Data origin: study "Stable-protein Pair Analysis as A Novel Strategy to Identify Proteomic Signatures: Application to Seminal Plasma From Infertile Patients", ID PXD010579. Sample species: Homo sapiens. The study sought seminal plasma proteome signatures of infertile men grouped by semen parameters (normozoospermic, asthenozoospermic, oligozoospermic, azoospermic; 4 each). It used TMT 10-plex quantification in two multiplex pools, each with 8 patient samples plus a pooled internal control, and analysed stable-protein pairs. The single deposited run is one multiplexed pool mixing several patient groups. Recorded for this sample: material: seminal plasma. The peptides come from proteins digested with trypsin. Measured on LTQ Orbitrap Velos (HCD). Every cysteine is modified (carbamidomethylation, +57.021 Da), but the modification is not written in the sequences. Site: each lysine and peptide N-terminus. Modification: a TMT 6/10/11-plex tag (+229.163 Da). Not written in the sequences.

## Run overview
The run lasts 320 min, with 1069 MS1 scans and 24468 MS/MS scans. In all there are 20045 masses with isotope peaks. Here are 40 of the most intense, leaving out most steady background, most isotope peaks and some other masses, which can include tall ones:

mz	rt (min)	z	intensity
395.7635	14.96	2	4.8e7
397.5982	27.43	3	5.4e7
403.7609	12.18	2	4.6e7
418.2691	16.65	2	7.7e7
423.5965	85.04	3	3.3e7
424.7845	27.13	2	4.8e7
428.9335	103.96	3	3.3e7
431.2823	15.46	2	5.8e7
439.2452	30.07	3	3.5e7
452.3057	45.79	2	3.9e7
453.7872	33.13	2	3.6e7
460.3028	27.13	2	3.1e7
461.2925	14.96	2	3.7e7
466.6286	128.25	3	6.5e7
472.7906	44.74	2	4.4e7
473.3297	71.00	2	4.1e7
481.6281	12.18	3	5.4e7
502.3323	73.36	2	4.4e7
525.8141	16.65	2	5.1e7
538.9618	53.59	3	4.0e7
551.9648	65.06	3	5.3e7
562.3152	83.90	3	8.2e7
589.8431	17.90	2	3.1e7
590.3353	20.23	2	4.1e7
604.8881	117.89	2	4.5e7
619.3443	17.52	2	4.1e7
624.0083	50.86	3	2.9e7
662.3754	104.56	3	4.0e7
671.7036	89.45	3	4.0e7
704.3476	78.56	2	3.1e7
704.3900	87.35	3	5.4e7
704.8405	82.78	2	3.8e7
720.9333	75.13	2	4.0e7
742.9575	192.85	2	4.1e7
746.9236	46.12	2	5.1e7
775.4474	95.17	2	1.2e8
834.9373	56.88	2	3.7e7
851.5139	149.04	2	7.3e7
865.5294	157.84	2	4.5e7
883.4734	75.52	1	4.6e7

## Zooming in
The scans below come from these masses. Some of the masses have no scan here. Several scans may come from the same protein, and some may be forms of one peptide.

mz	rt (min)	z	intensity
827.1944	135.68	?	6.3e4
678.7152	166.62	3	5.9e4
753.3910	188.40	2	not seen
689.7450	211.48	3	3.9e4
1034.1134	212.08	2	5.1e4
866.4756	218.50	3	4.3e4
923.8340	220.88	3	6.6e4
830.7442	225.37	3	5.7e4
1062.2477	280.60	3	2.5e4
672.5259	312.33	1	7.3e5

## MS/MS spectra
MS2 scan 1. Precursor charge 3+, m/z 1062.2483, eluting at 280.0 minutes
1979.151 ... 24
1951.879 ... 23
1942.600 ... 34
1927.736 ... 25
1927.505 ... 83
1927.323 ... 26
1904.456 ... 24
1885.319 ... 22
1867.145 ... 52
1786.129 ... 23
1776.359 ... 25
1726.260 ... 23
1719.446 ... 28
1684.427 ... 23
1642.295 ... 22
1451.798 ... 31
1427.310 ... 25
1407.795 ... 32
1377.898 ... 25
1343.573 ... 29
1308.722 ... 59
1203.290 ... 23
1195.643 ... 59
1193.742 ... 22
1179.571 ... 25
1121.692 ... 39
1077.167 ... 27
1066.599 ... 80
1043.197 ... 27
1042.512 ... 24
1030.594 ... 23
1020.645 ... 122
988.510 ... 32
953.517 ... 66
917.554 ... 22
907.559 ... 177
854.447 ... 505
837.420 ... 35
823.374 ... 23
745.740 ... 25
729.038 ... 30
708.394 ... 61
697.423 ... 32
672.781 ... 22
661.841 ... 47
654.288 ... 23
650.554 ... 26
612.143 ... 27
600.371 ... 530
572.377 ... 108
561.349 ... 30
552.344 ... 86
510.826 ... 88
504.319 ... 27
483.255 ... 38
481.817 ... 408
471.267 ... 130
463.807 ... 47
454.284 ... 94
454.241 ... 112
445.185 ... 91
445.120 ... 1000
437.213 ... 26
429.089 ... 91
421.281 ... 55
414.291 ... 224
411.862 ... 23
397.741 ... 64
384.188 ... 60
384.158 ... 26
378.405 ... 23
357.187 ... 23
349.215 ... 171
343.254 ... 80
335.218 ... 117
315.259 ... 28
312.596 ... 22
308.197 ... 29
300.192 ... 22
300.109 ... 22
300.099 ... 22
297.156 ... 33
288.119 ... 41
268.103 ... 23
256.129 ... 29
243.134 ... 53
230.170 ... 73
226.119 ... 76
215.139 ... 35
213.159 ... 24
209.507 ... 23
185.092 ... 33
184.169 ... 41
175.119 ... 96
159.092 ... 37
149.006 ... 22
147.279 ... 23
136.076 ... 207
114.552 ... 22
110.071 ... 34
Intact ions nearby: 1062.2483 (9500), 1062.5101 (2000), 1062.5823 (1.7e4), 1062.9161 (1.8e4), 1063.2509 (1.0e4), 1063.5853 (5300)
Assigned peaks: 175.119 is y1 +R, 471.267 is y5, 854.447 is y9, 953.517 is y10 +V, 1066.599 is y11 +L, 1195.643 is y12 +E, 1308.722 is y13 +L, 1407.795 is y14 +V, 343.254 is b1 +L, 414.291 is b2 +A, 600.371 is b3 +W, 697.423 is b4 +P, 907.559 is b6 +PL, 1020.645 is b7 +L, 1121.692 is b8 +T, 1451.798 is b12, 357.187 is y4-17, 454.241 is y5-17, 837.420 is y9-17, 315.259 is a1, 572.377 is a3, 226.119 is int(PGA), 256.129 is int(PSA), 288.119 is int(TAD), 297.156 is int(AQP), 308.197 is int(PPL), 384.158 is int(GYY), 384.188 is int(PSAQ), 421.281 is int(PPLL), 136.076 is imm Y, 159.092 is imm W, 230.170 is intact tag
Best match: LAWPPLLTADSGYYVLELVPSAQPGAAR
Assignment confidence: 0.99

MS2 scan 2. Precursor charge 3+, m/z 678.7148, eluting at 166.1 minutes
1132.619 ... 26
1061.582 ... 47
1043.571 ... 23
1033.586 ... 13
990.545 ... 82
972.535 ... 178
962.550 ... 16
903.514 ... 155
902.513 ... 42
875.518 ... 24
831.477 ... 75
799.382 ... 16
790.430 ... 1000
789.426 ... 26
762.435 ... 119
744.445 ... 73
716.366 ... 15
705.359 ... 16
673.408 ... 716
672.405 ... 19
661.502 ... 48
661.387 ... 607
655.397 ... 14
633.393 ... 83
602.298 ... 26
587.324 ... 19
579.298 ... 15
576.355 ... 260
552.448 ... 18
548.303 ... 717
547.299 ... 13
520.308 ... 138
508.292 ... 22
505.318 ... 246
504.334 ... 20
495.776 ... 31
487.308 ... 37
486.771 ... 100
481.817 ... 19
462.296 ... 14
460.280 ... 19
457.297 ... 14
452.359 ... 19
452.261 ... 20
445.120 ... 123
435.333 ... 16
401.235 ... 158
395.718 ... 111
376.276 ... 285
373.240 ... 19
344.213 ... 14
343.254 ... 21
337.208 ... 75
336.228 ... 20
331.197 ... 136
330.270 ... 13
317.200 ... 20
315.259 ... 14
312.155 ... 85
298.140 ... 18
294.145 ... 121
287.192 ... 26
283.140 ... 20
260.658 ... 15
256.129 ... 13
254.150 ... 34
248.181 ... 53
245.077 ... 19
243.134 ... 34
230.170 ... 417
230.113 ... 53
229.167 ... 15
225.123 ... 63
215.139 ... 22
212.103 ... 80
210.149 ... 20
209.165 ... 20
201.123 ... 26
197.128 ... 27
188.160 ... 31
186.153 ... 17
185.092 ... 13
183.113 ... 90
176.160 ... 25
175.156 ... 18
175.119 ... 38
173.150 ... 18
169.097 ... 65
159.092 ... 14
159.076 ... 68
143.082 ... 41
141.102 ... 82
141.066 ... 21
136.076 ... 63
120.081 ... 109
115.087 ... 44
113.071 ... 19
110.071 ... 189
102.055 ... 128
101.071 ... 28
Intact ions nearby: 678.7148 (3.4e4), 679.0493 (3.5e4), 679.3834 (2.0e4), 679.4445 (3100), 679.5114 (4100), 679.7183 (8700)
Assigned peaks: 376.276 is y1 +K, 505.318 is y2 +E, 576.355 is y3 +A, 673.408 is y4 +P, 337.208 is y4(2+), 744.445 is y5 +A, 831.477 is y6 +S, 902.513 is y7 +A, 287.192 is b1 +G, 401.235 is b2 +N, 548.303 is b3 +F, 661.387 is b4 +L, 790.430 is b5 +E, 903.514 is b6 +L, 990.545 is b7 +S, 1061.582 is b8 +A, 1132.619 is b9 +A, 487.308 is y2-18, 655.397 is y4-18, 972.535 is b7-18, 1043.571 is b8-18, 373.240 is a2, 520.308 is a3, 633.393 is a4, 762.435 is a5, 875.518 is a6, 962.550 is a7, 1033.586 is a8, 115.087 is int(AA-28), 141.066 is int(SA-18), 141.102 is int(AP-28), 143.082 is int(AA), 159.076 is int(SA), 169.097 is int(AP), 183.113 is int(LS-18), 201.123 is int(LS), 212.103 is int(SAA-18), 215.139 is int(LE-28), 225.123 is int(LE-18), 230.113 is int(SAA), 243.134 is int(LE), 256.129 is int(SAP), 298.140 is int(PAE), 102.055 is imm E, 120.081 is imm F, 230.170 is intact tag
Best match: GNFLELSAAASAPAEK
Assignment confidence: 0.99

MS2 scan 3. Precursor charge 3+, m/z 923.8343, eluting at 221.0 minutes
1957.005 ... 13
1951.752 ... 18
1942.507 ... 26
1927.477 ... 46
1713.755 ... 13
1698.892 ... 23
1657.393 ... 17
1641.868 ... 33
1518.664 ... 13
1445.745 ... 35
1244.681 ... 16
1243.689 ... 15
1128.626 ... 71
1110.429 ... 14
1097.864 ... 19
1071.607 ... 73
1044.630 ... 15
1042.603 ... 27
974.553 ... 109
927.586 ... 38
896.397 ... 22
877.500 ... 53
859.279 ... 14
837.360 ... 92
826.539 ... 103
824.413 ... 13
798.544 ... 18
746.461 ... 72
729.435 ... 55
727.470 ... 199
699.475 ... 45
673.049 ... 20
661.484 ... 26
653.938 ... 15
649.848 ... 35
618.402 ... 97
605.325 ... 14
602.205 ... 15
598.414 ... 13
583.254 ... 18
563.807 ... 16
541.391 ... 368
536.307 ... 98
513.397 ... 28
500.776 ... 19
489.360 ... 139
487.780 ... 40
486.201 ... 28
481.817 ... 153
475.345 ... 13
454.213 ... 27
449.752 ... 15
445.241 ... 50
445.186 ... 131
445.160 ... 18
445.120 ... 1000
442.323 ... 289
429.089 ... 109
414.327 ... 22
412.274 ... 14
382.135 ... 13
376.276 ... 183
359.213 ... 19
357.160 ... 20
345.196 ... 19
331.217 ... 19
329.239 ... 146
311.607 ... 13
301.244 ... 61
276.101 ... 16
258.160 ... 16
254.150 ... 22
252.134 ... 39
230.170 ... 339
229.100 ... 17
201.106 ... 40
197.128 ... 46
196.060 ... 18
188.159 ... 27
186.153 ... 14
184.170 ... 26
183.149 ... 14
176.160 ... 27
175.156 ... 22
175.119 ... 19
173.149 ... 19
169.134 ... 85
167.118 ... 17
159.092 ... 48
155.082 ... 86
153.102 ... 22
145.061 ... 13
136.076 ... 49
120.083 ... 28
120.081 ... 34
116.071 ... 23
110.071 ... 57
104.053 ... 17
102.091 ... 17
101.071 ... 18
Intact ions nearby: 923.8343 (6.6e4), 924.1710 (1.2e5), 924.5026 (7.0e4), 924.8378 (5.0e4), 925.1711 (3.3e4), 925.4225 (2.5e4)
Assigned peaks: 376.276 is y1 +K, 489.360 is y2 +L, 618.402 is y3 +E, 746.461 is y4 +Q, 877.500 is y5 +M, 974.553 is y6 +P, 487.780 is y6(2+), 1071.607 is y7 +P, 536.307 is y7(2+), 1128.626 is y8 +G, 329.239 is b1 +V, 442.323 is b2 +L, 541.391 is b3 +V, 727.470 is b4 +W, 826.539 is b5 +V, 927.586 is b6 +T, 1042.603 is b7 +D, 1243.689 is b10 +GGS, 1445.745 is b12 +SD, 1641.868 is b14 +PV, 1698.892 is b15 +G, 729.435 is y4-17, 301.244 is a1, 414.327 is a2, 513.397 is a3, 699.475 is a4, 798.544 is a5, 145.061 is int(GS), 155.082 is int(GP), 169.134 is int(PV-28), 197.128 is int(PV), 201.106 is int(PM-28), 229.100 is int(PM), 252.134 is int(GPP), 254.150 is int(PVG), 357.160 is int(PMQ), 454.213 is int(PPMQ), 486.201 is int(PMQE), 583.254 is int(PPMQE), 101.071 is imm Q, 104.053 is imm M, 159.092 is imm W, 230.170 is intact tag, 1244.681 is b10 13C
Best match: VLVWVTDGGSSDPVGPPMQELK
Assignment confidence: 0.99

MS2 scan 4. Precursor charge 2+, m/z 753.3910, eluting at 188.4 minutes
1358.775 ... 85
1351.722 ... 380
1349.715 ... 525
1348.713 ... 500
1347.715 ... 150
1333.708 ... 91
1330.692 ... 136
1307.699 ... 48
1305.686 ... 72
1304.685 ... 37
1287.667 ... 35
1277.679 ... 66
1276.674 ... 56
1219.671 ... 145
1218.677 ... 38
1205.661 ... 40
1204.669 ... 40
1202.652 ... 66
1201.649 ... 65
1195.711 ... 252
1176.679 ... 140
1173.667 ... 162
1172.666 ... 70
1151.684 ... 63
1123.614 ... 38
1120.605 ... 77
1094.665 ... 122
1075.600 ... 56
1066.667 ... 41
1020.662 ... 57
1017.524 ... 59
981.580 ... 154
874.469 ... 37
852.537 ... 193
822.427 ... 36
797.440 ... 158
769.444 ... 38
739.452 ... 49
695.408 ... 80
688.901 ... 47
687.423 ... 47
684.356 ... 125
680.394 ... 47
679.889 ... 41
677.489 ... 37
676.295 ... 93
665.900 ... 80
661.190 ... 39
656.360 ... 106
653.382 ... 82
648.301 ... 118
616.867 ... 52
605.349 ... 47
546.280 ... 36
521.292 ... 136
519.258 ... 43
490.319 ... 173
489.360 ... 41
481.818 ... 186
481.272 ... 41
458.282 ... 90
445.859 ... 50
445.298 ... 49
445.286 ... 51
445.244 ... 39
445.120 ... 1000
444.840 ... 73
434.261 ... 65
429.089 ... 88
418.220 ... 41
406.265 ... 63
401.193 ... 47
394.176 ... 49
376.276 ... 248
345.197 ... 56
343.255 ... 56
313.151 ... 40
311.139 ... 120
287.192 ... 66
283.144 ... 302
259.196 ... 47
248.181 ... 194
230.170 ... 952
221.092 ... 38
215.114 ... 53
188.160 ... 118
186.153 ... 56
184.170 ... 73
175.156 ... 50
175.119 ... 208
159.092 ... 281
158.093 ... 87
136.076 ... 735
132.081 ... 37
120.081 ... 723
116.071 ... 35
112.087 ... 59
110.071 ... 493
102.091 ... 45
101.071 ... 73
Assigned peaks: 175.119 is y1 +R, 418.220 is y3 +WG, 546.280 is y5 +GA, 822.427 is y7 +LY, 287.192 is b1 +G, 434.261 is b2 +F, 521.292 is b3 +S, 684.356 is b4 +Y, 797.440 is b5 +L, 1017.524 is b7 +YG, 158.093 is y1-17, 215.114 is y2-17, 401.193 is y3-17, 259.196 is a1, 406.265 is a2, 656.360 is a4, 769.444 is a5, 112.087 is imm R-17, 120.081 is imm F, 136.076 is imm Y, 159.092 is imm W, 230.170 is intact tag
Best match: GFSYLYGAWGR
Assignment confidence: 0.99

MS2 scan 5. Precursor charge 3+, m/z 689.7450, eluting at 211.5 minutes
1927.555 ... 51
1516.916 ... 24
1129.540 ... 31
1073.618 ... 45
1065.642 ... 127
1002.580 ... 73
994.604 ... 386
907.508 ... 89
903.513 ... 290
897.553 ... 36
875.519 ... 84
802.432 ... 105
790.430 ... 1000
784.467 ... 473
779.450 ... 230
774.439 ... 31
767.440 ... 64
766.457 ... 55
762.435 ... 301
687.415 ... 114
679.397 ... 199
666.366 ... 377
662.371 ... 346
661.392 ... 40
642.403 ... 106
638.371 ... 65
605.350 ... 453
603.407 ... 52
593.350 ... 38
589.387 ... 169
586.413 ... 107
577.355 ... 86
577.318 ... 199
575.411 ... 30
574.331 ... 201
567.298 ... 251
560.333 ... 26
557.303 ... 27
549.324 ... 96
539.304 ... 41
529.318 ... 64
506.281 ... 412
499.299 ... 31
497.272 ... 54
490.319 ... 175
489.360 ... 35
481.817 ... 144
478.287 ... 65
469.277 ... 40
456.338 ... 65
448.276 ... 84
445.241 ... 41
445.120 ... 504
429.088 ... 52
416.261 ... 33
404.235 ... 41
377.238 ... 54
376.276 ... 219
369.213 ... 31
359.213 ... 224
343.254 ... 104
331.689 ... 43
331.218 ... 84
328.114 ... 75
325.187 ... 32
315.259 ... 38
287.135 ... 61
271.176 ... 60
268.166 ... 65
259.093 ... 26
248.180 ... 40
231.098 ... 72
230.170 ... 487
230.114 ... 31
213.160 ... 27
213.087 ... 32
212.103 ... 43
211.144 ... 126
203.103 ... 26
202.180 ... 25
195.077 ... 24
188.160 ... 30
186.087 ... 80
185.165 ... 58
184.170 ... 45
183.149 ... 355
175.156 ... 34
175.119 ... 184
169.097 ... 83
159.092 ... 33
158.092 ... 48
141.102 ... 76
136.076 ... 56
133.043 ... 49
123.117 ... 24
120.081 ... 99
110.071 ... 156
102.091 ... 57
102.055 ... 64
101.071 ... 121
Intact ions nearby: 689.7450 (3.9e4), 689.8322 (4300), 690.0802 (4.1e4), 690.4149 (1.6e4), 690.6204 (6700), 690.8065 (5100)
Assigned peaks: 175.119 is y1 +R, 416.261 is y4 +GAL, 574.331 is y6 +GT, 687.415 is y7 +L, 784.467 is y8 +P, 897.553 is y9 +L, 994.604 is y10 +P, 1065.642 is y11 +A, 359.213 is b1 +E, 506.281 is b2 +F, 605.350 is b3 +V, 662.371 is b4 +G, 790.430 is b5 +Q, 903.513 is b6 +L, 1002.580 is b7 +V, 1073.618 is b8 +A, 158.092 is y1-17, 271.176 is y2-17, 499.299 is y5-18, 557.303 is y6-17, 766.457 is y8-18, 767.440 is y8-17, 331.218 is a1, 478.287 is a2, 577.355 is a3, 762.435 is a5, 875.519 is a6, 141.102 is int(AP-28), 169.097 is int(AP), 183.149 is int(PL-28), 185.165 is int(LV-28), 186.087 is int(GQ), 211.144 is int(PL), 212.103 is int(TGA-18), 213.160 is int(LV), 230.114 is int(TGA), 268.166 is int(VAP), 287.135 is int(GTGA), 369.213 is int(PLGT), 497.272 is int(PLGTGA), 101.071 is imm Q, 102.055 is imm E, 120.081 is imm F, 230.170 is intact tag
Best match: EFVGQLVAPLPLGTGALR
Assignment confidence: 0.99

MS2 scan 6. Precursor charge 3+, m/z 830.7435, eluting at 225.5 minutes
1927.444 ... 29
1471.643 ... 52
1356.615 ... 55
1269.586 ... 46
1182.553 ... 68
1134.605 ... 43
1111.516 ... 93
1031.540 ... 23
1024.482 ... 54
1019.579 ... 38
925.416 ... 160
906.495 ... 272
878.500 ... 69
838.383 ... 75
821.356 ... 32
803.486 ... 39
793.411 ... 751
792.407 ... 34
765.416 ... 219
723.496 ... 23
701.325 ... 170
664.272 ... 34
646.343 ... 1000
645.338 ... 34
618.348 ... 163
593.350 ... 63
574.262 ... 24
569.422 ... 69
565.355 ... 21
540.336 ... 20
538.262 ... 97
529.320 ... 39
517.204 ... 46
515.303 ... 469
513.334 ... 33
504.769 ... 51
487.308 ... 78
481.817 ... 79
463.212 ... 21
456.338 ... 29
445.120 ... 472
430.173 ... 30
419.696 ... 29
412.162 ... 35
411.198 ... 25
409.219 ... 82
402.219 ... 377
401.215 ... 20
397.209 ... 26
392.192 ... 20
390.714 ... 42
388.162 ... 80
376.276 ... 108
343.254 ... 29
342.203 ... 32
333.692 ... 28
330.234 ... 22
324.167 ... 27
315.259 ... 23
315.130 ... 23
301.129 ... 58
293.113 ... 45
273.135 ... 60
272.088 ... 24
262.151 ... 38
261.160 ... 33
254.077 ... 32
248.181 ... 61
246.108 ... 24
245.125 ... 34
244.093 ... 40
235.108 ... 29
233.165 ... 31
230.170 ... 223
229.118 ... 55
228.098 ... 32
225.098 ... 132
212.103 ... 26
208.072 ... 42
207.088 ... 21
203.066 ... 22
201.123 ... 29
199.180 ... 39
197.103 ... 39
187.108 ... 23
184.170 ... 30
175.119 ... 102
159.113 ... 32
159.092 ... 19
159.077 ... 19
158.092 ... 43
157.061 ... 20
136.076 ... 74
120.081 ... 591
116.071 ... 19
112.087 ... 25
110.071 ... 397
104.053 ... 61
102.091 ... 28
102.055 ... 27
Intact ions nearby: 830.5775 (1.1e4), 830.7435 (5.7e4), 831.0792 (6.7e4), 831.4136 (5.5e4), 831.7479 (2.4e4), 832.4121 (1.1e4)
Assigned peaks: 175.119 is y1 +R, 262.151 is y2 +S, 409.219 is y3 +F, 538.262 is y4 +E, 701.325 is y5 +Y, 838.383 is y6 +H, 419.696 is y6(2+), 925.416 is y7 +S, 463.212 is y7(2+), 1024.482 is y8 +V, 1111.516 is y9 +S, 1182.553 is y10 +A, 1269.586 is y11 +S, 1356.615 is y12 +S, 1471.643 is y13 +D, 402.219 is b2 +GD, 515.303 is b3 +L, 646.343 is b4 +M, 793.411 is b5 +F, 906.495 is b6 +L, 1019.579 is b7 +L, 1134.605 is b8 +D, 158.092 is y1-17, 245.125 is y2-17, 392.192 is y3-17, 821.356 is y6-17, 487.308 is a3, 618.348 is a4, 765.416 is a5, 878.500 is a6, 159.077 is int(SA), 159.113 is int(SV-28), 187.108 is int(SV), 197.103 is int(SH-28), 201.123 is int(DL-28), 203.066 is int(DS), 207.088 is int(SH-18), 225.098 is int(SH), 228.098 is int(SSA-18), 229.118 is int(DL), 233.165 is int(FL-28), 235.108 is int(FS), 246.108 is int(SSA), 261.160 is int(FL), 273.135 is int(HY-28), 293.113 is int(YE), 301.129 is int(HY), 324.167 is int(VSH), 342.203 is int(LLD), 388.162 is int(SHY), 411.198 is int(SVSH), 412.162 is int(HYE-18), 430.173 is int(HYE), 517.204 is int(SHYE), 102.055 is imm E, 104.053 is imm M, 110.071 is imm H, 112.087 is imm R-17, 120.081 is imm F, 136.076 is imm Y, 230.170 is intact tag
Best match: GDLMFLLDSSASVSHYEFSR
Assignment confidence: 0.99

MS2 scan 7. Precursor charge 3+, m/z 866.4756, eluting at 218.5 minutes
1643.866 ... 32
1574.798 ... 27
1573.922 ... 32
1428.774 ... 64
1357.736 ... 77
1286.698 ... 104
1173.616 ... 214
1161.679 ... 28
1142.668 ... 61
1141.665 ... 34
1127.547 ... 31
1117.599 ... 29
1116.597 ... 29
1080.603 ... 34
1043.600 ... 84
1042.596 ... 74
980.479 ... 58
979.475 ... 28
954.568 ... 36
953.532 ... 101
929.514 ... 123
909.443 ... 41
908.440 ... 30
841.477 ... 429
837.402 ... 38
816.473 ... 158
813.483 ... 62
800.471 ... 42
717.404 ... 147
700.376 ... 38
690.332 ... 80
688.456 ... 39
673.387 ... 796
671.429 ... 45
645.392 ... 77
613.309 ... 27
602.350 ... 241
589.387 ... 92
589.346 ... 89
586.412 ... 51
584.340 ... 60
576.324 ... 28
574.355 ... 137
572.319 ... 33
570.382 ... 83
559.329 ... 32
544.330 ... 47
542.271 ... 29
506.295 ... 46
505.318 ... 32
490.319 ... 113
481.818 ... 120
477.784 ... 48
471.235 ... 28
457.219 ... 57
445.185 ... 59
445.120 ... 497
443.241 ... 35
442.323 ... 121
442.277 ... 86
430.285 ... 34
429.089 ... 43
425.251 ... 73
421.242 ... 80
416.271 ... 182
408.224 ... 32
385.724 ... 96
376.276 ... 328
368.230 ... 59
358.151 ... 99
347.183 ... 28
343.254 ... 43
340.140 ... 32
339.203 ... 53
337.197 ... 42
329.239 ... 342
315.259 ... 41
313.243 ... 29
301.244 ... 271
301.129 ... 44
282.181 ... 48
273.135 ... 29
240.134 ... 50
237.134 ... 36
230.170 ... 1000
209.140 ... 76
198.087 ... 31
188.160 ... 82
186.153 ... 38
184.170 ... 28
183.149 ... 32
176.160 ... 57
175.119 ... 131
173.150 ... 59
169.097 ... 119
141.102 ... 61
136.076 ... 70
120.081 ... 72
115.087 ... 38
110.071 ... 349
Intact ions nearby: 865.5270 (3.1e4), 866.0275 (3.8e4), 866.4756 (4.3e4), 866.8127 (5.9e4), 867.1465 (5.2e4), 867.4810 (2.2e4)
Assigned peaks: 175.119 is y1 +R, 442.277 is y4 +GPL, 589.346 is y5 +F, 717.404 is y6 +Q, 816.473 is y7 +V, 953.532 is y8 +H, 1116.597 is y9 +Y, 1173.616 is y10 +G, 1286.698 is y11 +L, 1357.736 is y12 +A, 1428.774 is y13 +A, 1643.866 is y16 +GSA, 329.239 is b1 +V, 416.271 is b2 +S, 602.350 is b3 +W, 673.387 is b4 +A, 841.477 is b6 +PA, 954.568 is b7 +L, 368.230 is y3-17, 425.251 is y4-17, 572.319 is y5-17, 700.376 is y6-17, 584.340 is b3-18, 1080.603 is b9-18, 301.244 is a1, 574.355 is a3, 645.392 is a4, 813.483 is a6, 141.102 is int(AP-28), 169.097 is int(AP), 209.140 is int(HV-28), 237.134 is int(HV), 240.134 is int(APA), 273.135 is int(YH-28), 282.181 is int(PAL), 301.129 is int(YH), 339.203 is int(PALG), 358.151 is int(GYH), 457.219 is int(GYHV), 471.235 is int(LGYH), 110.071 is imm H, 120.081 is imm F, 136.076 is imm Y, 230.170 is intact tag, 1117.599 is y9 13C
Best match: VSWAPALGSAAALGYHVQFGPLR
Assignment confidence: 0.99

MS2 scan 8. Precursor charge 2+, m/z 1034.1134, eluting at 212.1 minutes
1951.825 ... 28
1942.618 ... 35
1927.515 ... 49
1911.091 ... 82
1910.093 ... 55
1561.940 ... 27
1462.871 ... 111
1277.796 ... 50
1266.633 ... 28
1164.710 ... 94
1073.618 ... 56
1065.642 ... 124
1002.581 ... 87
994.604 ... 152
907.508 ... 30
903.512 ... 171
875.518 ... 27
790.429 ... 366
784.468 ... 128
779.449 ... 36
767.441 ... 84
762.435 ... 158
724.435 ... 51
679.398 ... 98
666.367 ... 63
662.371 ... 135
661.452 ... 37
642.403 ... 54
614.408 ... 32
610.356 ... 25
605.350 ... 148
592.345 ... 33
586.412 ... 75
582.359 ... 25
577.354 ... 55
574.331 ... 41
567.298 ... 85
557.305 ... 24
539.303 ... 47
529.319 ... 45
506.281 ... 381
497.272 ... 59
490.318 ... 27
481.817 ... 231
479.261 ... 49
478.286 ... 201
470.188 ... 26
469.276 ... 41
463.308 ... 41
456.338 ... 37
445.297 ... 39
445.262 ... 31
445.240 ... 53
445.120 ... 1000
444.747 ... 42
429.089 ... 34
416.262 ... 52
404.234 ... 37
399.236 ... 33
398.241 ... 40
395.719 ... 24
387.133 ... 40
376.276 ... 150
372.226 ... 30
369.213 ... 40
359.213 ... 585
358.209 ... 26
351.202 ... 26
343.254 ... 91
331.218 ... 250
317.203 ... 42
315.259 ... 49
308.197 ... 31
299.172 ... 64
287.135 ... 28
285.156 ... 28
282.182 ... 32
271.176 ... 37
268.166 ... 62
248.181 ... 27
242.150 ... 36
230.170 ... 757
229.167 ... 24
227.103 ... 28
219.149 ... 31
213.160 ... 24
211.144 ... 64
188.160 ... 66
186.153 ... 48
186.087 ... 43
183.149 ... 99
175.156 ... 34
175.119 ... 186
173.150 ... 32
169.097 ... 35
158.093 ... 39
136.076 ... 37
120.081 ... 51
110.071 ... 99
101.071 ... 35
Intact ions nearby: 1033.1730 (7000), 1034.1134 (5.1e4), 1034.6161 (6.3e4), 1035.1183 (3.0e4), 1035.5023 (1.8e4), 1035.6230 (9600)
Same neutral mass as scan 5, at another charge. Recurring here: scan 5's b7, b8, y1, y4, y6, y8, y10 and y11.
Assigned peaks: 175.119 is y1 +R, 416.262 is y4 +GAL, 574.331 is y6 +GT, 784.468 is y8 +PL, 994.604 is y10 +PL, 1065.642 is y11 +A, 1164.710 is y12 +V, 1277.796 is y13 +L, 1462.871 is y15 +GQ, 1561.940 is y16 +V, 359.213 is b1 +E, 506.281 is b2 +F, 605.350 is b3 +V, 662.371 is b4 +G, 790.429 is b5 +Q, 903.512 is b6 +L, 1002.581 is b7 +V, 1073.618 is b8 +A, 158.093 is y1-17, 271.176 is y2-17, 399.236 is y4-17, 557.305 is y6-17, 767.441 is y8-17, 331.218 is a1, 478.286 is a2, 577.354 is a3, 762.435 is a5, 875.518 is a6, 169.097 is int(AP), 183.149 is int(PL-28), 186.087 is int(GQ), 211.144 is int(PL), 213.160 is int(LV), 242.150 is int(QL), 268.166 is int(VAP), 282.182 is int(APL), 285.156 is int(VGQ), 287.135 is int(GTGA), 299.172 is int(GQL), 308.197 is int(PLP), 369.213 is int(PLGT), 398.241 is int(VGQL), 497.272 is int(PLGTGA), 101.071 is imm Q, 120.081 is imm F, 230.170 is intact tag
Best match: EFVGQLVAPLPLGTGALR
Assignment confidence: 0.99

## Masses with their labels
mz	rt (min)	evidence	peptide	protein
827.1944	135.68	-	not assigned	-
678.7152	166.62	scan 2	GNFLELSAAASAPAEK	VWA1
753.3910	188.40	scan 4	GFSYLYGAWGR	OLFM4
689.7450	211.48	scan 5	EFVGQLVAPLPLGTGALR	VWA1
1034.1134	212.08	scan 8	EFVGQLVAPLPLGTGALR	VWA1
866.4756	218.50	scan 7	VSWAPALGSAAALGYHVQFGPLR	VWA1
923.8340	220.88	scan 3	VLVWVTDGGSSDPVGPPMQELK	VWA1
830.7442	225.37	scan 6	GDLMFLLDSSASVSHYEFSR	VWA1
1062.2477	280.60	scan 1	LAWPPLLTADSGYYVLELVPSAQPGAAR	VWA1
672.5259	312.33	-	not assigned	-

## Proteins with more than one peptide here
- Scans 1, 2, 3, 5, 6, 7 and 8: 6 peptides of von Willebrand factor A domain-containing protein 1 (VWA1, Q6PCB0). These scans cover residues 33-52, 55-72, 138-159, 173-188, 230-257 and 350-372 of its 445 residues.